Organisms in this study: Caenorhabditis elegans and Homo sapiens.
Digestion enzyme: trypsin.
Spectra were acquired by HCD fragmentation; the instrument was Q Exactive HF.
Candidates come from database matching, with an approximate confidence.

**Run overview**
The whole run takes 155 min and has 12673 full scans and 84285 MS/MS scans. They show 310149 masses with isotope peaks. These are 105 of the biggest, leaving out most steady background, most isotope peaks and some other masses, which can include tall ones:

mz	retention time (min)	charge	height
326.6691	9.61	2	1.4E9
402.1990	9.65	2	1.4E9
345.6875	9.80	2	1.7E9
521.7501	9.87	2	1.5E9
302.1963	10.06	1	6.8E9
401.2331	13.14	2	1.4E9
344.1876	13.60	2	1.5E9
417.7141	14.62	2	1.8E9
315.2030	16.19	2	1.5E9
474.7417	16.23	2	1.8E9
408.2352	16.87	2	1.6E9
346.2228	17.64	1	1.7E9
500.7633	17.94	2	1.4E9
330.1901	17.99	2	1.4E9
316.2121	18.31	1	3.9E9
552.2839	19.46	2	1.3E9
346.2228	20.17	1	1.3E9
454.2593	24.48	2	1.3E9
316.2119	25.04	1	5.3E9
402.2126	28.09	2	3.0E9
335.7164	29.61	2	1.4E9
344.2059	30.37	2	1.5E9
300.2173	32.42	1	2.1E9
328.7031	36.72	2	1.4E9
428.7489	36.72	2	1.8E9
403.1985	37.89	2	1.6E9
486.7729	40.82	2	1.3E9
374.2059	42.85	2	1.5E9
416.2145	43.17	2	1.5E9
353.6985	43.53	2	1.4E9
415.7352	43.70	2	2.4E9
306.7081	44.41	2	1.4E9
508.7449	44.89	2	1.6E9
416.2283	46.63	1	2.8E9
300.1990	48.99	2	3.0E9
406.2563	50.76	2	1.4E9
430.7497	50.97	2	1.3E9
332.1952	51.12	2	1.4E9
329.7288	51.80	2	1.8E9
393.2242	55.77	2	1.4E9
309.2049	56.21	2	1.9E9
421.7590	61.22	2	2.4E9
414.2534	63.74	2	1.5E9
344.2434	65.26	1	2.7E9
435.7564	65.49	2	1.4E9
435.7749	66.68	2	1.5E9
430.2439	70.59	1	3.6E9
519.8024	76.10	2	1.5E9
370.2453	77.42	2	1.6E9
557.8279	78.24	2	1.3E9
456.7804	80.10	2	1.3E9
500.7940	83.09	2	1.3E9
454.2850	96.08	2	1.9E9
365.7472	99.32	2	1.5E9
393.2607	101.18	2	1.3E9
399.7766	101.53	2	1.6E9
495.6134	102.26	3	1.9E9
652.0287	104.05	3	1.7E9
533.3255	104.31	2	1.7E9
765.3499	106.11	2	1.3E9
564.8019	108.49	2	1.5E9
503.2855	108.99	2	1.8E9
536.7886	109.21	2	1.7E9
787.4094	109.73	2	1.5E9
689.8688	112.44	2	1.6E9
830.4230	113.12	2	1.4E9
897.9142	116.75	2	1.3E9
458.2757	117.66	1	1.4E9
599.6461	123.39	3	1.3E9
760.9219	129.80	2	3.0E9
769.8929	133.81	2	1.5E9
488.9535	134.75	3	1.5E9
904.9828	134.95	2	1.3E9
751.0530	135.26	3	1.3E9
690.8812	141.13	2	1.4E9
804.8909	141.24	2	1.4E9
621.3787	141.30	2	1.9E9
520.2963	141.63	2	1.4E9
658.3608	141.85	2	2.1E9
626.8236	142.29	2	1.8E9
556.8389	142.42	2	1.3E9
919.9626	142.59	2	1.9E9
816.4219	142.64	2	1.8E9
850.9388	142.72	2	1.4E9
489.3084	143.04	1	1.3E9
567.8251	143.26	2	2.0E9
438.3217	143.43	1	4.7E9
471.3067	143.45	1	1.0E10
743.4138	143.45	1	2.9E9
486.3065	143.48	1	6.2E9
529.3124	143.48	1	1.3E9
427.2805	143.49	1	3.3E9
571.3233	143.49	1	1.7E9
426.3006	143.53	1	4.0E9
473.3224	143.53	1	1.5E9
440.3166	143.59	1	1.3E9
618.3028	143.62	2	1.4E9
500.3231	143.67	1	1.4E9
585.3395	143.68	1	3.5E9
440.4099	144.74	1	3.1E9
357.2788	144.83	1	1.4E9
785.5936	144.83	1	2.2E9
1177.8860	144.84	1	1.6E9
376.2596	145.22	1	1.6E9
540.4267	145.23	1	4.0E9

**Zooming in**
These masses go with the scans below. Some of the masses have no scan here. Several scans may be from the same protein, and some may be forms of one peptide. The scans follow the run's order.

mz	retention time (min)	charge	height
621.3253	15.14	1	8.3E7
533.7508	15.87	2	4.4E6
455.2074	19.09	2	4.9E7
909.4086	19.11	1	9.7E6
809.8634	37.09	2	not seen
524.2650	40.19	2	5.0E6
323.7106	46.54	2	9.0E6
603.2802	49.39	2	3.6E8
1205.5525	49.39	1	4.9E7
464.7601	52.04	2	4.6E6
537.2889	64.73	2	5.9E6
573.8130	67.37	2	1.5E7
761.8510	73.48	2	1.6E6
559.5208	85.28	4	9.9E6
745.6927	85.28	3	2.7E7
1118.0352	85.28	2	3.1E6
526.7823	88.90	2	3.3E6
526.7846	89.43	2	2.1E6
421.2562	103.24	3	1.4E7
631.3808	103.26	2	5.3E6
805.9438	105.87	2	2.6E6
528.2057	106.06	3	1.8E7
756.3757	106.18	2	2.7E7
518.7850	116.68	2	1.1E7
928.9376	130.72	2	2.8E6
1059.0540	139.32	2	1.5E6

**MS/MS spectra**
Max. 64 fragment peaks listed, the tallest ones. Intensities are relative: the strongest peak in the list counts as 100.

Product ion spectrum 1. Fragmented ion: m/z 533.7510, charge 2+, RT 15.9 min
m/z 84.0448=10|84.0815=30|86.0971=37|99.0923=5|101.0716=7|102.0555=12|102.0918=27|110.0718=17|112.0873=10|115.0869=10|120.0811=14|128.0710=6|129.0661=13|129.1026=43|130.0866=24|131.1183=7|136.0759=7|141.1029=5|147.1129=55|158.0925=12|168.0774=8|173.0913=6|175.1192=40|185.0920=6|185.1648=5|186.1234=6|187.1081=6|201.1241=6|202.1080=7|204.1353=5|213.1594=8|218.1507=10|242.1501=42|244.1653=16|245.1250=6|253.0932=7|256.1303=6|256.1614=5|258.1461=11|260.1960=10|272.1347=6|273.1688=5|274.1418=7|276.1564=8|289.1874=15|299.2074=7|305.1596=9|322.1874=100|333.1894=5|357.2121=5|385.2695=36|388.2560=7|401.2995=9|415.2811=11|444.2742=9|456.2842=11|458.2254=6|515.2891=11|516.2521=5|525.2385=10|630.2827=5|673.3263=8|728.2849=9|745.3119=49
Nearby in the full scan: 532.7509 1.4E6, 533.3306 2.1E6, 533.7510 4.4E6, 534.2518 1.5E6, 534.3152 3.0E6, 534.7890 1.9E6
Best hit: RN[+0.9840]QTEDFR, probability 95%
Source protein: Large ribosomal subunit protein eL24 (rpl-24, O01868)
Ions assigned: {"84.0448": "E-H2O immonium", "101.0716": "Q immonium", "102.0555": "E immonium", "112.0873": "R-NH3 immonium", "120.0811": "F immonium", "158.0925": "y1-NH3", "175.1192": "y1", "272.1347": "b2", "305.1596": "y2-NH3", "322.1874": "y2", "525.2385": "parent-NH3(2+)", "630.2827": "b5", "728.2849": "b6-NH3", "745.3119": "b6"}

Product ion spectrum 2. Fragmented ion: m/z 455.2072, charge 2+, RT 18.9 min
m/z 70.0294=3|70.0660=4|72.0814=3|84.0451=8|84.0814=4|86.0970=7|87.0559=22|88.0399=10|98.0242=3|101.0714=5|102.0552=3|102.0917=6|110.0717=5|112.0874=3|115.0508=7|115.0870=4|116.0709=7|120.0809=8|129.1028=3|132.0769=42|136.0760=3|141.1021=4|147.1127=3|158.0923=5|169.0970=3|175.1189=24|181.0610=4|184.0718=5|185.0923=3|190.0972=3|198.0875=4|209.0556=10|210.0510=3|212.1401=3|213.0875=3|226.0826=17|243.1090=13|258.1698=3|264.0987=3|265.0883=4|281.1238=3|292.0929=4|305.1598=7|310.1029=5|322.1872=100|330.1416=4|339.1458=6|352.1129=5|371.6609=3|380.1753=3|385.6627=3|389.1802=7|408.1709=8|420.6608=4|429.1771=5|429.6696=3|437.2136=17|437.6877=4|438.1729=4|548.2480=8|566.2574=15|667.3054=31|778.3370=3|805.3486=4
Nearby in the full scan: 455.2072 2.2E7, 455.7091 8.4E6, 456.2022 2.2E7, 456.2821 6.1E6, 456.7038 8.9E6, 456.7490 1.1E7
Best hit: NQTEDFR, probability 99%
Source protein: Large ribosomal subunit protein eL24 (rpl-24, O01868)
Ions assigned: {"84.0451": "E-H2O immonium", "87.0559": "a1", "88.0399": "D immonium", "101.0714": "Q immonium", "102.0552": "E immonium", "112.0874": "R-NH3 immonium", "120.0809": "F immonium", "158.0923": "y1-NH3", "175.1189": "y1", "226.0826": "b2-NH3", "243.1090": "b2", "305.1598": "y2-NH3", "322.1872": "y2", "389.1802": "y6-H2O(2+)", "437.2136": "y3", "548.2480": "y4-H2O", "566.2574": "y4", "667.3054": "y5", "778.3370": "y6-NH3"}

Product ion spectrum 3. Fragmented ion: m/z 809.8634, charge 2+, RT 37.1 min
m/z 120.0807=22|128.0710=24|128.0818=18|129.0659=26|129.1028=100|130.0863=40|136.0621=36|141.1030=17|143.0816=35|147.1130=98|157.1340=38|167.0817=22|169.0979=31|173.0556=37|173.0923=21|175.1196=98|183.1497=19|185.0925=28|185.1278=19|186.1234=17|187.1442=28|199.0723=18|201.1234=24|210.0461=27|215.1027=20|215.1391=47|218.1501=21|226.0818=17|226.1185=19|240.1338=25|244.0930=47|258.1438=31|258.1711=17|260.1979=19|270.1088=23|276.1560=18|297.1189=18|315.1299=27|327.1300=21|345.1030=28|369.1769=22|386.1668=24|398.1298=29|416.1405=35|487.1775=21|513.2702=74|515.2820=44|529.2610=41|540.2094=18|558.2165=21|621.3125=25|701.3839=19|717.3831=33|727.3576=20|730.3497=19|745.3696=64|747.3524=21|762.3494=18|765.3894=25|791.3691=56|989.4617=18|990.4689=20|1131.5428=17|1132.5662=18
Best hit: unassigned

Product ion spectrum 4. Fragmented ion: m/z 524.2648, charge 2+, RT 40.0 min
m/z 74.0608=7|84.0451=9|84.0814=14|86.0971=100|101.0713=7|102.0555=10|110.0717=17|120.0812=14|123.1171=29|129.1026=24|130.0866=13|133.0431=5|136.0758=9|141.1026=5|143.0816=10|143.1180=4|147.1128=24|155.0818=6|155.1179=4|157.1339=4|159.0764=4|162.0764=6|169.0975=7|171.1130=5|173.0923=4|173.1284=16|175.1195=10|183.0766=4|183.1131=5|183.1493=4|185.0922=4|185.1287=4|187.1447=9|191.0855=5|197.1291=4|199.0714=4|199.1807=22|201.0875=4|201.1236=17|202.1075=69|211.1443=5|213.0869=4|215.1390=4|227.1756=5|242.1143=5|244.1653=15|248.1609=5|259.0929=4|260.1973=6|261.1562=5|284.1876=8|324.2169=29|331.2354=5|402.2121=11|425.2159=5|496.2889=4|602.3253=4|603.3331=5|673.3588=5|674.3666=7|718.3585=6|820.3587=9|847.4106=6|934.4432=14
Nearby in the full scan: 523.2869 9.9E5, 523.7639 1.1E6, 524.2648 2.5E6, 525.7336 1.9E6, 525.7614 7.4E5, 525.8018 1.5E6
Best hit: LSEEEEALK, probability 99%
Source protein: Nucleolar protein 14 (nol-14, Q9N3Q9)
Ions assigned: {"84.0451": "E-H2O immonium", "84.0814": "K-NH3 immonium", "86.0971": "L/I immonium", "102.0555": "E immonium", "129.1026": "y1-H2O", "130.0866": "y1-NH3", "147.1128": "y1", "173.1284": "a2", "183.1131": "b2-H2O", "201.1236": "b2", "260.1973": "y2", "331.2354": "y3", "718.3585": "y6", "847.4106": "y7", "934.4432": "y8"}

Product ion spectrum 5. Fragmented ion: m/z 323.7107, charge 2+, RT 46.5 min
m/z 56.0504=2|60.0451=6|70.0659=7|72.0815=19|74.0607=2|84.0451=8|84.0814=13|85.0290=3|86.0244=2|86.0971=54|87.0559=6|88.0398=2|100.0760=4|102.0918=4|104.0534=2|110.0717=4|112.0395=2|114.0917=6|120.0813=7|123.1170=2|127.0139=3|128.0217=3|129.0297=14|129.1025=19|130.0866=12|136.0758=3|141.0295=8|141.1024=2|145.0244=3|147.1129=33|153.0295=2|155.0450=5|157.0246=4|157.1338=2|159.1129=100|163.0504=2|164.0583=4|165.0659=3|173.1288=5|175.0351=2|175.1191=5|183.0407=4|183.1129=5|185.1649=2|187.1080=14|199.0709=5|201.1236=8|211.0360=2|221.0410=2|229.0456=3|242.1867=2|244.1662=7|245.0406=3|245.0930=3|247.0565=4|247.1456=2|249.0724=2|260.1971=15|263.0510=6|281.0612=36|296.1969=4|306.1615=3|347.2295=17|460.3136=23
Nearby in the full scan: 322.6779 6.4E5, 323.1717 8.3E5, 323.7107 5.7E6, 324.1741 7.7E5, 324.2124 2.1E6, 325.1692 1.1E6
Best hit: unassigned

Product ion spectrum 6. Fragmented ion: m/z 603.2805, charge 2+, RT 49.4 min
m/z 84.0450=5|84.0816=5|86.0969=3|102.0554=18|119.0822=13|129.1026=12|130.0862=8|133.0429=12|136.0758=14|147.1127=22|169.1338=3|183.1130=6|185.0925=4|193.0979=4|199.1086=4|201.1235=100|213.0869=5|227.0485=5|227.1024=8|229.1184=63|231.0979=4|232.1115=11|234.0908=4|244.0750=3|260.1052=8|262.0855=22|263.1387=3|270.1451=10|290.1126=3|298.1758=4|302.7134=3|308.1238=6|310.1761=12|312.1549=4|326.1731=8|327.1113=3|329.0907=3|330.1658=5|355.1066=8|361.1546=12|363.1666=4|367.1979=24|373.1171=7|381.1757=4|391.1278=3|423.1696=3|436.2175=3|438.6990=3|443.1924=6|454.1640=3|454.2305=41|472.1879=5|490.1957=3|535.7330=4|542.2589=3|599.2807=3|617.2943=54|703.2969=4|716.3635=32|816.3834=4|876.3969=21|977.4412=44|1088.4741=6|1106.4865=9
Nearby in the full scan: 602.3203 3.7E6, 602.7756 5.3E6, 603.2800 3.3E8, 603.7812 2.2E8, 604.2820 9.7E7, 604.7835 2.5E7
Best hit: VETC[+57.0215]VYSGYK, probability 99%
Source protein: Large ribosomal subunit protein eL24 (rpl-24, O01868)
Ions assigned: {"84.0450": "E-H2O immonium", "84.0816": "K-NH3 immonium", "102.0554": "E immonium", "129.1026": "y1-H2O", "130.0862": "y1-NH3", "133.0429": "C(cam) immonium", "136.0758": "Y immonium", "147.1127": "y1", "201.1235": "a2", "213.0869": "internal-ET-H2O", "229.1184": "b2", "231.0979": "internal-ET", "232.1115": "internal-C[+57.0215]V-CO", "234.0908": "internal-TC[+57.0215]-CO", "244.0750": "internal-TC[+57.0215]-H2O", "260.1052": "internal-C[+57.0215]V", "262.0855": "internal-TC[+57.0215]", "263.1387": "internal-VY", "290.1126": "internal-YSG-H2O", "308.1238": "internal-YSG", "310.1761": "y2", "312.1549": "b3-H2O", "330.1658": "b3", "361.1546": "internal-TC[+57.0215]V", "367.1979": "y3", "373.1171": "internal-ETC[+57.0215]-H2O", "391.1278": "internal-ETC[+57.0215]", "423.1696": "internal-C[+57.0215]VY", "436.2175": "y4-H2O", "438.6990": "y7(2+)", "454.2305": "y4", "472.1879": "b4-H2O", "490.1957": "b4", "599.2807": "y5-H2O", "617.2943": "y5", "716.3635": "y6", "876.3969": "y7", "977.4412": "y8", "1088.4741": "y9-H2O", "1106.4865": "y9"}

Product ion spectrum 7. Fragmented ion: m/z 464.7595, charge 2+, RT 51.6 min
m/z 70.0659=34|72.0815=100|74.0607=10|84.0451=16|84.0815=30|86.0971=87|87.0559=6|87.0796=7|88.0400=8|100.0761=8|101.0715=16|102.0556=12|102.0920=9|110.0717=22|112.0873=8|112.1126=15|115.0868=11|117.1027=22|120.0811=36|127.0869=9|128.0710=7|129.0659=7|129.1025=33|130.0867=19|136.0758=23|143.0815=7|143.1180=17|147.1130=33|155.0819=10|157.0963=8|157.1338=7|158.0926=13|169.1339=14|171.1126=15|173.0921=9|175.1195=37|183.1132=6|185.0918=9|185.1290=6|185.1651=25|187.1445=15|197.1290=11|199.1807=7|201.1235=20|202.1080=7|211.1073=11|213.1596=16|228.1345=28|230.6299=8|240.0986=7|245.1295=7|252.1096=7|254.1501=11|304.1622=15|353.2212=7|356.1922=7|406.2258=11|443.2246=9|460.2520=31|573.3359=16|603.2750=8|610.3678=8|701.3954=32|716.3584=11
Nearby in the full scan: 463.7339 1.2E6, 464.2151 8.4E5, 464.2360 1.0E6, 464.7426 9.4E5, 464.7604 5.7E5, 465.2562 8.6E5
Best hit: VLLSPDER, probability 90%
Source protein: Paired amphipathic helix protein sin-3 (sin-3, A5JYW9) (or a close relative)
Ions assigned: {"70.0659": "P immonium", "72.0815": "V immonium", "84.0451": "E-H2O immonium", "86.0971": "L/I immonium", "88.0400": "D immonium", "102.0556": "E immonium", "112.0873": "R-NH3 immonium", "158.0926": "y1-NH3", "175.1195": "y1", "185.1651": "a2", "213.1596": "b2", "304.1622": "y2", "603.2750": "y5", "716.3584": "y6"}

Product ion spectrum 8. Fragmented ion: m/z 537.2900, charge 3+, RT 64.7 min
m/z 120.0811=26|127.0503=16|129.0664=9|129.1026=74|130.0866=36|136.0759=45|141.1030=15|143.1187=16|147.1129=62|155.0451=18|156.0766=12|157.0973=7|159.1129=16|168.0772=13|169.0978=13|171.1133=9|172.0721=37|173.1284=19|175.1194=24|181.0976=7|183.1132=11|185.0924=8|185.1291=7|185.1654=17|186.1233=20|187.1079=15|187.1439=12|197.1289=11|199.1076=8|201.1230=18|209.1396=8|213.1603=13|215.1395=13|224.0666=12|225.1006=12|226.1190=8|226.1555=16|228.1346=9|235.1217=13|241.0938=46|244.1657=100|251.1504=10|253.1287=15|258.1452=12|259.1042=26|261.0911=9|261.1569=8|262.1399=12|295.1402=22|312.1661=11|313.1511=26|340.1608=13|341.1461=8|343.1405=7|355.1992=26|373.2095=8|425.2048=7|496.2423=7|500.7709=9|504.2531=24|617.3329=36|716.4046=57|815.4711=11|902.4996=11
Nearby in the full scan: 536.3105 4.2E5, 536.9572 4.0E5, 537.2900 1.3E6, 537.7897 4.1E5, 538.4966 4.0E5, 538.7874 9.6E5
Best hit: VSHLQAHLNLAYDK isolated at M+1, probability 80% / anything else, probability 20%
Source protein: Lysosomal cobalamin transporter (CELE_Y87G2A.13, Q9U1P9), if the peptide is right
Ions assigned: {"129.1026": "y1-H2O", "130.0866": "y1-NH3", "136.0759": "Y immonium", "147.1129": "y1", "159.1129": "a2", "169.0978": "b2-H2O", "187.1079": "b2", "262.1399": "y2", "425.2048": "y3", "496.2423": "y4", "500.7709": "b9(2+)"}

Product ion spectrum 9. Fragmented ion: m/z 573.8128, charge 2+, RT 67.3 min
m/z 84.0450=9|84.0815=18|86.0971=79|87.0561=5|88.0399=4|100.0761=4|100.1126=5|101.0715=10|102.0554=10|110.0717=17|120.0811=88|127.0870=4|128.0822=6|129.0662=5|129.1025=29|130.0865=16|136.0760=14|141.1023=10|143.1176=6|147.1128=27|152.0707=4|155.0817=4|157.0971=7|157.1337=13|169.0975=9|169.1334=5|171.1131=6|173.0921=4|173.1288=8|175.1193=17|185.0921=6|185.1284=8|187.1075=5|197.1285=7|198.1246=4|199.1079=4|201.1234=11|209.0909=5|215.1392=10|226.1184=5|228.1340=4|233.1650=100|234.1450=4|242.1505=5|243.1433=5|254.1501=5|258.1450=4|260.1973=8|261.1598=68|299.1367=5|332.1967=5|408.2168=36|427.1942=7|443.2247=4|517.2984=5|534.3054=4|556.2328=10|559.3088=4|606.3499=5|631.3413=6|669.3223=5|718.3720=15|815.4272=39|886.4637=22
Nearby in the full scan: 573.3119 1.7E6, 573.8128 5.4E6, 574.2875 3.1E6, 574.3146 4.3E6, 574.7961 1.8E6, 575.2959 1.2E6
Best hit: FLAPSNQELK, probability 99%
Source protein: Lysosomal cobalamin transporter (CELE_Y87G2A.13, Q9U1P9)
Ions assigned: {"84.0450": "E-H2O immonium", "84.0815": "K-NH3 immonium", "86.0971": "L/I immonium", "87.0561": "N immonium", "101.0715": "Q immonium", "102.0554": "E immonium", "120.0811": "F immonium", "129.1025": "y1-H2O", "130.0865": "y1-NH3", "141.1023": "internal-AP-CO", "147.1128": "y1", "157.0971": "internal-PS-CO", "157.1337": "internal-LA-CO", "169.0975": "internal-AP", "185.0921": "internal-PS", "185.1284": "internal-LA", "233.1650": "a2", "260.1973": "y2", "261.1598": "b2", "299.1367": "internal-PSN", "332.1967": "b3", "408.2168": "y7(2+)", "427.1942": "internal-PSNQ", "517.2984": "y4", "556.2328": "internal-PSNQE", "631.3413": "y5", "669.3223": "internal-PSNQEL", "718.3720": "y6", "815.4272": "y7", "886.4637": "y8"}

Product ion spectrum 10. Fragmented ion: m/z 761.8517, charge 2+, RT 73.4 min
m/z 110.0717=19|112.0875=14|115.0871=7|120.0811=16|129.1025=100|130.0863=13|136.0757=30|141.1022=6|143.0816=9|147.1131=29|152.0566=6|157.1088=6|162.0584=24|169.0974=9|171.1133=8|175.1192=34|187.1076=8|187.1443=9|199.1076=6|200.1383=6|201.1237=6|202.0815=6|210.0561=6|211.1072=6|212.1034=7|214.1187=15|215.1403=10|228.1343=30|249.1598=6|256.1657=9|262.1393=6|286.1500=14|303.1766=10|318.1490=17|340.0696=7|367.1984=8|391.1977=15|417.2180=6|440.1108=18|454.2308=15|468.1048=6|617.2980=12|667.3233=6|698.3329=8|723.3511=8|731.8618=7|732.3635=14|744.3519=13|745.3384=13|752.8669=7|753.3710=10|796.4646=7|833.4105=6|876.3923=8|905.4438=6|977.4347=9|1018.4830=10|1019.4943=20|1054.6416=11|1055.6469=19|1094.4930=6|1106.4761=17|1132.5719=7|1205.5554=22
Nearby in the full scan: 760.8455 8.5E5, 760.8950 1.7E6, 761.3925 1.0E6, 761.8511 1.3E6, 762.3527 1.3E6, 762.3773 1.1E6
Relative to scan 6, this peptide measures about 317.14 Da heavier. Shared peaks include that scan's y1, y3, y4, y5, y7, y8 and y9.
Best hit: [+42.0106]-M[+15.9949]KVETC[+57.0215]VYSGYK, probability 99%
Source protein: Large ribosomal subunit protein eL24 (rpl-24, O01868)
Ions assigned: {"129.1025": "y1-H2O", "130.0863": "y1-NH3", "136.0757": "Y immonium", "147.1131": "y1", "162.0584": "a1", "318.1490": "b2", "367.1984": "y3", "417.2180": "b3", "454.2308": "y4", "617.2980": "y5", "667.3233": "y11(2+)", "876.3923": "y7", "977.4347": "y8", "1106.4761": "y9", "1205.5554": "y10"}

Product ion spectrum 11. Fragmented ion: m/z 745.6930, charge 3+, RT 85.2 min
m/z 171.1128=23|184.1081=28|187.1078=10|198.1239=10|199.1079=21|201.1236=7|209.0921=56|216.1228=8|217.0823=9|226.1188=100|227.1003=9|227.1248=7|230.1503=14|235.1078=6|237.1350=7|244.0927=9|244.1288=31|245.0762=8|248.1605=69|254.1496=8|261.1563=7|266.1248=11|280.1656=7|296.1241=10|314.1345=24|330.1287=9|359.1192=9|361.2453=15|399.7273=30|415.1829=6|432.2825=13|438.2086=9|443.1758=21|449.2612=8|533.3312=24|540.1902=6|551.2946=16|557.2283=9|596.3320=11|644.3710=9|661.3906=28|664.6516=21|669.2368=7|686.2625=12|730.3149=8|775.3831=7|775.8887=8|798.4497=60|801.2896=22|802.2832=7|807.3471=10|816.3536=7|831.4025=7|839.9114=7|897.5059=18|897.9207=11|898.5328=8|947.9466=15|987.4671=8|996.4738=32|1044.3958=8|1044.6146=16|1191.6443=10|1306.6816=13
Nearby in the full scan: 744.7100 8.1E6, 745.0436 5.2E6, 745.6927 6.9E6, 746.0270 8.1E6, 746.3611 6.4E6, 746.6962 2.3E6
Best hit: DKPTDENEDFFVHQTAITK, probability 99%
Source protein: CSD domain-containing protein (cey-4, G5EDV3)
Ions assigned: {"171.1128": "internal-PT-CO", "199.1079": "internal-PT", "217.0823": "internal-TD", "226.1188": "b2-H2O", "227.1003": "b2-NH3", "227.1248": "b2-H2O iso1", "230.1503": "y2-H2O", "237.1350": "internal-VH", "244.0927": "internal-EN", "244.1288": "b2", "245.0762": "internal-DE", "248.1605": "y2", "266.1248": "internal-HQ", "296.1241": "internal-PTD-H2O", "314.1345": "internal-PTD", "359.1192": "internal-DEN", "361.2453": "y3", "399.7273": "y7(2+)", "432.2825": "y4", "438.2086": "internal-HQTA", "443.1758": "internal-PTDE", "449.2612": "y8(2+)", "533.3312": "y5", "596.3320": "y10(2+)", "644.3710": "y6-NH3", "661.3906": "y6", "664.6516": "y17(3+)", "686.2625": "internal-PTDENE", "775.3831": "y13(2+)", "775.8887": "y13(2+) iso1", "798.4497": "y7", "831.4025": "y14-NH3(2+)", "839.9114": "y14(2+)", "897.5059": "y8", "947.9466": "y16(2+)", "987.4671": "y17-H2O(2+)", "996.4738": "y17(2+)", "1191.6443": "y10", "1306.6816": "y11"}

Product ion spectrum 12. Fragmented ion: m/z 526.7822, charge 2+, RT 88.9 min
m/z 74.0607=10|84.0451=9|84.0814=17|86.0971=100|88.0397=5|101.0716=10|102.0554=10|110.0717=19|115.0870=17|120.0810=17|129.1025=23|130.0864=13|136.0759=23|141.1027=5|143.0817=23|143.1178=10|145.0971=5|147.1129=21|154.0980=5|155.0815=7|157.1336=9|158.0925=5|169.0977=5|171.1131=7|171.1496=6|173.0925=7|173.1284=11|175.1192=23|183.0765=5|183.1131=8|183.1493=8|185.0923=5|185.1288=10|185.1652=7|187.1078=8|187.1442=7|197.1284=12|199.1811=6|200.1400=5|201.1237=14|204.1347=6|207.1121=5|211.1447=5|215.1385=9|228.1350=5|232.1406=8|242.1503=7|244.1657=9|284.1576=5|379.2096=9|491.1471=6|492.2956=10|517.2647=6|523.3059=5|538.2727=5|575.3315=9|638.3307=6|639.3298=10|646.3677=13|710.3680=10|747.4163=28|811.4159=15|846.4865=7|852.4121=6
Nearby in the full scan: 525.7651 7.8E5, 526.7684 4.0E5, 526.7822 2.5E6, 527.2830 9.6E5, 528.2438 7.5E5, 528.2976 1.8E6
Best hit: AAVTAM[+15.9949]LFGR, probability 99%
Source protein: Nematode cuticle collagen N-terminal domain-containing protein (col-106, Q8MXT6)
Ions assigned: {"74.0607": "T immonium", "86.0971": "L/I immonium", "115.0870": "a2", "120.0810": "F immonium", "143.0817": "b2", "158.0925": "y1-NH3", "175.1192": "y1", "232.1406": "y2", "242.1503": "b3", "379.2096": "y3", "492.2956": "y4", "575.3315": "y5-CH4SO", "639.3298": "y5", "646.3677": "y6-CH4SO", "710.3680": "y6", "747.4163": "y7-CH4SO", "811.4159": "y7", "846.4865": "y8-CH4SO"}

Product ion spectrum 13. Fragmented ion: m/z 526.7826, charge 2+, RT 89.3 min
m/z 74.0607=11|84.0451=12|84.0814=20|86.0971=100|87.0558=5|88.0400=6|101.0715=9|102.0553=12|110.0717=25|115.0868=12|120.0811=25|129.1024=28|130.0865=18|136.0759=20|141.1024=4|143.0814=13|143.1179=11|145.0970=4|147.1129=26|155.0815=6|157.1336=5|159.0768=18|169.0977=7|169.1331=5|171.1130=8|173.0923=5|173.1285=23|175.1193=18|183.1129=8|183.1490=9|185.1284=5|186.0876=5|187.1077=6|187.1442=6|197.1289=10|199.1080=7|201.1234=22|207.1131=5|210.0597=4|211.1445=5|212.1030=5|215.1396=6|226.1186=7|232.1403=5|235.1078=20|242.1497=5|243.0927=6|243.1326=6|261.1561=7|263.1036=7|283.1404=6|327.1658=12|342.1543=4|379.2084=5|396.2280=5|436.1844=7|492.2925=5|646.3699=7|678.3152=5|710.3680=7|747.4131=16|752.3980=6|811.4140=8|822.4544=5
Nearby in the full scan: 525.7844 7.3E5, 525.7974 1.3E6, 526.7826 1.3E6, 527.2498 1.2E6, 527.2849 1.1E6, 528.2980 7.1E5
The same precursor as scan 12 and at about the same time. The peaks in common include scan 12's b2, b3, y1, y2, y3, y4, y6 and y7.
Best hit: AAVTAM[+15.9949]LFGR, probability 99%
Source protein: Nematode cuticle collagen N-terminal domain-containing protein (col-106, Q8MXT6)
Ions assigned: {"74.0607": "T immonium", "86.0971": "L/I immonium", "115.0868": "a2", "120.0811": "F immonium", "143.0814": "b2", "175.1193": "y1", "232.1403": "y2", "242.1497": "b3", "379.2084": "y3", "396.2280": "b5-H2O", "492.2925": "y4", "646.3699": "y6-CH4SO", "710.3680": "y6", "747.4131": "y7-CH4SO", "811.4140": "y7"}

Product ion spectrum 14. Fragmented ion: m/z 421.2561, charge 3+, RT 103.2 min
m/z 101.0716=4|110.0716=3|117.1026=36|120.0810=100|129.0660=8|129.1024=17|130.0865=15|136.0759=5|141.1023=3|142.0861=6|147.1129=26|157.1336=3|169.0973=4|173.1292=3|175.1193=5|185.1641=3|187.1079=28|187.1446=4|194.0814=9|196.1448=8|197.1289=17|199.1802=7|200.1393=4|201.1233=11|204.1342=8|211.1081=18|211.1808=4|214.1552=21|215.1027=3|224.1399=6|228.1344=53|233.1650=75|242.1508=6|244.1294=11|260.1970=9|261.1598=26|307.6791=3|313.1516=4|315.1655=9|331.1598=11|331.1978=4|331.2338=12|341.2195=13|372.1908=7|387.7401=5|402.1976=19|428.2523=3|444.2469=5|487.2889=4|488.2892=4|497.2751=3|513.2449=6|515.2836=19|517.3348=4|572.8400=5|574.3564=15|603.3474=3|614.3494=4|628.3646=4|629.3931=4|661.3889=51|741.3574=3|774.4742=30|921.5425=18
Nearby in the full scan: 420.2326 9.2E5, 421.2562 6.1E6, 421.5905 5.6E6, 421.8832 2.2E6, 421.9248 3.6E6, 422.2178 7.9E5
Best hit: VQIFLSGK[+58.0055]ALK, probability 75% / anything else, probability 25%
Source protein: Large ribosomal subunit protein eL24 (rpl-24, O01868), if the peptide is right
Ions assigned: {"101.0716": "Q immonium", "120.0810": "F immonium", "129.1024": "y1-H2O", "130.0865": "y1-NH3", "147.1129": "y1", "173.1292": "internal-LS-CO", "200.1393": "a2", "201.1233": "internal-LS", "211.1081": "b2-NH3", "214.1552": "internal-QI-CO", "228.1344": "b2", "233.1650": "internal-IF-CO", "242.1508": "internal-QI", "244.1294": "internal-GK[+58.0055]", "260.1970": "y2", "261.1598": "internal-IF", "313.1516": "internal-SGK[+58.0055]-H2O", "315.1655": "internal-GK[+58.0055]A", "331.1598": "internal-SGK[+58.0055]", "331.1978": "y6(2+)", "331.2338": "y3", "341.2195": "b3", "387.7401": "y7(2+)", "402.1976": "internal-SGK[+58.0055]A", "428.2523": "internal-GK[+58.0055]AL", "444.2469": "internal-LSGK[+58.0055]", "488.2892": "b4", "517.3348": "y4", "572.8400": "y10-H2O(2+)", "574.3564": "y5", "661.3889": "y6", "774.4742": "y7", "921.5425": "y8"}

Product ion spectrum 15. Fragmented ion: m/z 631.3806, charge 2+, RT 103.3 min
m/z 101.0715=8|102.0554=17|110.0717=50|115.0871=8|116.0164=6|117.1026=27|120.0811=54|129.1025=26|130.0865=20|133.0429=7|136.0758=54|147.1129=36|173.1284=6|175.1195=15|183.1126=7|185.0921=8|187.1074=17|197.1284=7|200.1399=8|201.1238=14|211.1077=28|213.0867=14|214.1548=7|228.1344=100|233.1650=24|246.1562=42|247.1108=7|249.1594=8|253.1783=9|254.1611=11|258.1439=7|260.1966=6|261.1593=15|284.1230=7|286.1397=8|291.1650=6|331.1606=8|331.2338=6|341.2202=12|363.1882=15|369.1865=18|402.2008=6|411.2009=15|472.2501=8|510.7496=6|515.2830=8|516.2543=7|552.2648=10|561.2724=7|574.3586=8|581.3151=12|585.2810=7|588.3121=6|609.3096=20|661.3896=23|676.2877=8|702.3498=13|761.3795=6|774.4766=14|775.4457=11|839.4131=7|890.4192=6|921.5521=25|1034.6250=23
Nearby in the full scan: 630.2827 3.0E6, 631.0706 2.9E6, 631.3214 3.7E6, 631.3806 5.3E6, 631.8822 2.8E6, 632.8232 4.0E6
Best hit: VQIFLSGK[+58.0055]ALK, probability 75% / anything else, probability 25%
Source protein: Large ribosomal subunit protein eL24 (rpl-24, O01868), if the peptide is right
Ions assigned: {"101.0715": "Q immonium", "120.0811": "F immonium", "129.1025": "y1-H2O", "130.0865": "y1-NH3", "147.1129": "y1", "200.1399": "a2", "211.1077": "b2-NH3", "228.1344": "b2", "258.1439": "internal-LSG", "260.1966": "y2", "331.1606": "internal-SGK[+58.0055]", "331.2338": "y3", "341.2202": "b3", "402.2008": "internal-SGK[+58.0055]A", "574.3586": "y5", "661.3896": "y6", "774.4766": "y7", "921.5521": "y8", "1034.6250": "y9"}

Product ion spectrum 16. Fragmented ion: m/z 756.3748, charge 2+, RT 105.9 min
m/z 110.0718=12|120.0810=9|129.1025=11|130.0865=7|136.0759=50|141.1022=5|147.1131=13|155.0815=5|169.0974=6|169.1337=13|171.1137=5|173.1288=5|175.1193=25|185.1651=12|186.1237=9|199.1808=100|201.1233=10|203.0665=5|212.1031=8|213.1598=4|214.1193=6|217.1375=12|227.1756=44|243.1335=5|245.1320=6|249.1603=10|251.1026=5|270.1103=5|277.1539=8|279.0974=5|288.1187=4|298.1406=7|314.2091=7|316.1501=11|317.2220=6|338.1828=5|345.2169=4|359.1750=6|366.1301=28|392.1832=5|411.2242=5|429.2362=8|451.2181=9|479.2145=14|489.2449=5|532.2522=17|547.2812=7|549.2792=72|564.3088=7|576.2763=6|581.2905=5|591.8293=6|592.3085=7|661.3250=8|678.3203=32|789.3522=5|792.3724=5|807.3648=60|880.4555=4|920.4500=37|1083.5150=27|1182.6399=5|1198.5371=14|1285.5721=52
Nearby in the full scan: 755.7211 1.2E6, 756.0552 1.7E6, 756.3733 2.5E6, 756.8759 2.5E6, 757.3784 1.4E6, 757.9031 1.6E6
Best hit: LLSDYIEEPNYR, probability 99%
Source protein: MOSC domain-containing protein (CELE_F22B8.7, O45394)
Ions assigned: {"136.0759": "Y immonium", "173.1288": "internal-LS-CO", "175.1193": "y1", "199.1808": "a2", "201.1233": "internal-LS", "203.0665": "internal-SD", "212.1031": "internal-PN", "227.1756": "b2", "243.1335": "internal-IE", "249.1603": "internal-YI-CO", "251.1026": "internal-DY-CO", "277.1539": "internal-YI", "279.0974": "internal-DY", "298.1406": "internal-LSD-H2O", "314.2091": "b3", "316.1501": "internal-LSD", "338.1828": "y2", "366.1301": "internal-SDY", "392.1832": "internal-DYI", "411.2242": "b4-H2O", "429.2362": "b4", "479.2145": "internal-LSDY", "532.2522": "y4-NH3", "549.2792": "y4", "678.3203": "y5", "789.3522": "y6-H2O", "807.3648": "y6", "920.4500": "y7", "1083.5150": "y8", "1198.5371": "y9", "1285.5721": "y10"}

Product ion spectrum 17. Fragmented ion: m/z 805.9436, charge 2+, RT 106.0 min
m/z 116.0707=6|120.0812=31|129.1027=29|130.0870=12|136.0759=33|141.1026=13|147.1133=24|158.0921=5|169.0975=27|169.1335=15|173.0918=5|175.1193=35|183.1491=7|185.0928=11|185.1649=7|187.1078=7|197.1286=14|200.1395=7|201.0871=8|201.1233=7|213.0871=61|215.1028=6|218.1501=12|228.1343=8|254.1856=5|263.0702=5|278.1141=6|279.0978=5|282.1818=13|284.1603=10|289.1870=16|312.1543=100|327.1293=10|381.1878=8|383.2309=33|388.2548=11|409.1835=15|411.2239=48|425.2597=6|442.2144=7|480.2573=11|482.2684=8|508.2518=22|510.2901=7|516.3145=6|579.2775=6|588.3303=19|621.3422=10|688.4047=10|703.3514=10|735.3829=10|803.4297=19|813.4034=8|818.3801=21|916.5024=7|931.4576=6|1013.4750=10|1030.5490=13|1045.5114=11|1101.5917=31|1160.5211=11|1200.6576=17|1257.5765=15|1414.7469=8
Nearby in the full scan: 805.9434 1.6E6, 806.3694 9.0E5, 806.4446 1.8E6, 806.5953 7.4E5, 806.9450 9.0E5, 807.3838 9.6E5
Best hit: VPDVVANIDTAQVAAK, probability 99%
Source protein: Uncharacterized protein F54C8.7 (F54C8.7, P34445)
Ions assigned: {"129.1027": "y1-H2O", "130.0870": "y1-NH3", "147.1133": "y1", "169.1335": "a2", "197.1286": "b2", "200.1395": "y2-H2O", "201.1233": "y2-NH3", "218.1501": "y2", "284.1603": "a3", "289.1870": "y3", "312.1543": "b3", "383.2309": "a4", "388.2548": "y4", "411.2239": "b4", "510.2901": "b5", "516.3145": "y5", "688.4047": "y7", "803.4297": "y8", "916.5024": "y9", "1030.5490": "y10", "1101.5917": "y11", "1200.6576": "y12", "1414.7469": "y14"}
Probably mixed in: GVDHVINYDM[+15.9949]PDNIDDYIHR [z=3] - y1 175.1193, b4 409.1835, y3 425.2597, b5 508.2518, y5 703.3514, b7 735.3829, y6 818.3801, y7 931.4576, b9 1013.4750, y8 1045.5114

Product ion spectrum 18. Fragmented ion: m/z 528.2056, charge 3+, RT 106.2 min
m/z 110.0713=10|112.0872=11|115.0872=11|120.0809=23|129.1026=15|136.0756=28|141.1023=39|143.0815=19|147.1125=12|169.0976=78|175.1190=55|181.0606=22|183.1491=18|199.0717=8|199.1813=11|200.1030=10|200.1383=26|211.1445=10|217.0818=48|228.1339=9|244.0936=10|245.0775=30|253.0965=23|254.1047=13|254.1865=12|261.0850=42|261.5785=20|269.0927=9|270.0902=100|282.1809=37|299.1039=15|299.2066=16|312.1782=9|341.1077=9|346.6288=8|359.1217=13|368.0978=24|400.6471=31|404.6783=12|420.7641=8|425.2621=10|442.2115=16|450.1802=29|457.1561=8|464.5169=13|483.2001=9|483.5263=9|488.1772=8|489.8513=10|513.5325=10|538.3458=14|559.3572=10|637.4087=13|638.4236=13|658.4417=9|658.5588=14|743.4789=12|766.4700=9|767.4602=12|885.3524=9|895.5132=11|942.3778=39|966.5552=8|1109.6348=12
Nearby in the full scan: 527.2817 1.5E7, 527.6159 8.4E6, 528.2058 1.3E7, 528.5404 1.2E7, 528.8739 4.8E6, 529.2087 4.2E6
Best hit: not identified

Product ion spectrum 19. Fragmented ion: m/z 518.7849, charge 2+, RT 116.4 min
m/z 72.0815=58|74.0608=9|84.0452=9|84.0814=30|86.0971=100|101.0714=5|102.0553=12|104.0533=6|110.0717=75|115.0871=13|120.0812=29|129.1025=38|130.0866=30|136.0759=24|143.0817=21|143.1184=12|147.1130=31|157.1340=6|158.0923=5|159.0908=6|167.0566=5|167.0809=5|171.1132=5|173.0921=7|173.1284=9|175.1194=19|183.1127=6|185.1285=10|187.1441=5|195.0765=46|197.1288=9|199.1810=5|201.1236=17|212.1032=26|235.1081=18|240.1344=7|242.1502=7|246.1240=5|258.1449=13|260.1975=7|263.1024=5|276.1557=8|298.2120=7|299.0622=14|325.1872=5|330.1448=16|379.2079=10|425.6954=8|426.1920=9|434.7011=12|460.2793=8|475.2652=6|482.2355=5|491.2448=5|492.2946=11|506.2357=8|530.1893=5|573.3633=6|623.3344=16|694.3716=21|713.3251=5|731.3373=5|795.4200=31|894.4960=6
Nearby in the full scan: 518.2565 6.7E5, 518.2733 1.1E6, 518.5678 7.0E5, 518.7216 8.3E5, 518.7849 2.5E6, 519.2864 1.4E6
Relative to scan 12, the neutral mass is about 15.99 Da lighter. The peaks in common include scan 12's b2, b3, y1, y3 and y4. Moved by the same mass: scan 12's y5 to 623.3344, y6 to 694.3716, y7 to 795.4200.
Best hit: AAVTAMLFGR, probability 99%
Source protein: Nematode cuticle collagen N-terminal domain-containing protein (col-106, Q8MXT6)
Ions assigned: {"72.0815": "V immonium", "74.0608": "T immonium", "86.0971": "L/I immonium", "104.0533": "M immonium", "115.0871": "a2", "120.0812": "F immonium", "143.0817": "b2", "158.0923": "y1-NH3", "175.1194": "y1", "242.1502": "b3", "325.1872": "b4-H2O", "379.2079": "y3", "475.2652": "y4-NH3", "492.2946": "y4", "623.3344": "y5", "694.3716": "y6", "795.4200": "y7", "894.4960": "y8"}

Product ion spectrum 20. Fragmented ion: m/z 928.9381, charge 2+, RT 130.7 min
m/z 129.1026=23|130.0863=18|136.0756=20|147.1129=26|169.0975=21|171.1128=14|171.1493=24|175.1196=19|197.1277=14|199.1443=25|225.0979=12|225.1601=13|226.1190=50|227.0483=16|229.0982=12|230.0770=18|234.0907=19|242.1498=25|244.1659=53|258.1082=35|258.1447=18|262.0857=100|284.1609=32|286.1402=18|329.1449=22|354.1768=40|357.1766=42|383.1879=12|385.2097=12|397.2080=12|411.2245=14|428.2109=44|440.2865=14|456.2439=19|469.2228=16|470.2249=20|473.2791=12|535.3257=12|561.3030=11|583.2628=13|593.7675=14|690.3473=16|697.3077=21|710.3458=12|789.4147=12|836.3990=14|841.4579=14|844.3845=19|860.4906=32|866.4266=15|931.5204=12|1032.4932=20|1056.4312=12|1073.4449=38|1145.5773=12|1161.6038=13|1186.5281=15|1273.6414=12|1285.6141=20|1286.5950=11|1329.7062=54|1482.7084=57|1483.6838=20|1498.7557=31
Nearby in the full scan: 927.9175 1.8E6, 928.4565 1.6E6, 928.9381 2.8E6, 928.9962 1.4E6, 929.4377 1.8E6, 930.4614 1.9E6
Best hit: TC[+57.0215]IPDDQWWNTPVPK, probability 90%
Source protein: a variant or close relative of MOSC domain-containing protein (CELE_F22B8.7, O45394)
Ions assigned: {"129.1026": "y1-H2O", "130.0863": "y1-NH3", "147.1129": "y1", "234.0907": "a2", "244.1659": "y2", "262.0857": "b2", "440.2865": "y4", "841.4579": "y7", "1482.7084": "y12"}

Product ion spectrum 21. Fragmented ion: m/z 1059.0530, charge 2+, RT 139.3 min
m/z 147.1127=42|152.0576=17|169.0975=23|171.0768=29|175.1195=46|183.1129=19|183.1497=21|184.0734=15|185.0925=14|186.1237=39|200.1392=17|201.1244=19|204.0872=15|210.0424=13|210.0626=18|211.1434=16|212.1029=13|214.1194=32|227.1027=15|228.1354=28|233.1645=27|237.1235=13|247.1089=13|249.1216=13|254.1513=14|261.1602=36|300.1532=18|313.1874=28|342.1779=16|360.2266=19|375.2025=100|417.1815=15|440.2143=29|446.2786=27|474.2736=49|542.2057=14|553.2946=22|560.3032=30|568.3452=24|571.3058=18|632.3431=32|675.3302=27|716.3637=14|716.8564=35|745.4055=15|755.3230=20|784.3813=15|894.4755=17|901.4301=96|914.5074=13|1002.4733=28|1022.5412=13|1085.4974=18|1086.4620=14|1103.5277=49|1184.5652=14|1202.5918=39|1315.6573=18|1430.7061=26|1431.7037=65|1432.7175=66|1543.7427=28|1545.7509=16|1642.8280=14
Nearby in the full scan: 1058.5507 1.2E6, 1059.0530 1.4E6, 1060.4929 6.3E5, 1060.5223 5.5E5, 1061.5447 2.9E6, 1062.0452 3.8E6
Best hit: FINVVNNLVTTPEDAENVK isolated at M+1, probability 99%
Source protein: F-box domain-containing protein (CELE_Y82E9BR.19, Q3V5I5)
Ions assigned: {"147.1127": "y1", "233.1645": "a2", "261.1602": "b2", "300.1532": "internal-TTP", "313.1874": "internal-NVV", "342.1779": "internal-NNL", "360.2266": "y3", "375.2025": "b3", "446.2786": "a4", "474.2736": "b4", "542.2057": "internal-PEDAE", "560.3032": "y5", "675.3302": "y6", "901.4301": "y8", "914.5074": "b8", "1002.4733": "y9", "1085.4974": "y10-H2O", "1103.5277": "y10", "1184.5652": "y11-H2O", "1202.5918": "y11", "1315.6573": "y12", "1543.7427": "y14", "1642.8280": "y15"}

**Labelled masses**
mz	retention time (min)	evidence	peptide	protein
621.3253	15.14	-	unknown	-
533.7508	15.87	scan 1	RN[+0.9840]QTEDFR	rpl-24
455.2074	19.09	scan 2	NQTEDFR	rpl-24
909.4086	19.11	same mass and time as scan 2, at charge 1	NQTEDFR	rpl-24
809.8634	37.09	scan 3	unknown	-
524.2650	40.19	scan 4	LSEEEEALK	nol-14
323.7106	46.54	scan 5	unknown	-
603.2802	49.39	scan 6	VETC[+57.0215]VYSGYK	rpl-24
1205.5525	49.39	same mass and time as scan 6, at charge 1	VETC[+57.0215]VYSGYK	rpl-24
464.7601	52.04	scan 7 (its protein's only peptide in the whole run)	VLLSPDER	sin-3 (or a close relative) (rests on one peptide)
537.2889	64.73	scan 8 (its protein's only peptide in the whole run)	VSHLQAHLNLAYDK isolated at M+1 (uncertain)	Lysosomal cobalamin transporter (Q9U1P9), if the peptide is right (rests on one peptide)
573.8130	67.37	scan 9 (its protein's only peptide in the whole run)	FLAPSNQELK	Lysosomal cobalamin transporter (Q9U1P9) (rests on one peptide)
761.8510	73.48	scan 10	[+42.0106]-M[+15.9949]KVETC[+57.0215]VYSGYK	rpl-24
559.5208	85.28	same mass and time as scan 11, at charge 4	DKPTDENEDFFVHQTAITK	cey-4
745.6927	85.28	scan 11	DKPTDENEDFFVHQTAITK	cey-4
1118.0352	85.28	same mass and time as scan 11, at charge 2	DKPTDENEDFFVHQTAITK	cey-4
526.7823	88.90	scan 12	AAVTAM[+15.9949]LFGR	col-106
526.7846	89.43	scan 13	AAVTAM[+15.9949]LFGR	col-106
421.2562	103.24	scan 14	VQIFLSGK[+58.0055]ALK (uncertain)	rpl-24, if the peptide is right
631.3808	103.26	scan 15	VQIFLSGK[+58.0055]ALK (uncertain)	rpl-24, if the peptide is right
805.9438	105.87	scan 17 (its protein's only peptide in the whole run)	VPDVVANIDTAQVAAK	F54C8.7 (rests on one peptide)
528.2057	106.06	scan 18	unknown	-
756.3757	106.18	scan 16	LLSDYIEEPNYR	MOSC domain-containing protein (O45394)
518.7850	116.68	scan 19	AAVTAMLFGR	col-106
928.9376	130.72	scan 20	TC[+57.0215]IPDDQWWNTPVPK	a variant or close relative of MOSC domain-containing protein (O45394)
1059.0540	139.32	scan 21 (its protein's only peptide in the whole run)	FINVVNNLVTTPEDAENVK isolated at M+1	F-box domain-containing protein (Q3V5I5) (rests on one peptide)

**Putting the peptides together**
- Scans 1, 2, 6 and 10: 4 peptides of Large ribosomal subunit protein eL24 (rpl-24, O01868). These scans cover residues 1-12 and 97-104 of its 159 residues. Scans 14 and 15 may belong here too.
- Scans 16 and 20: 2 peptides of MOSC domain-containing protein (CELE_F22B8.7, O45394) or of its close relatives.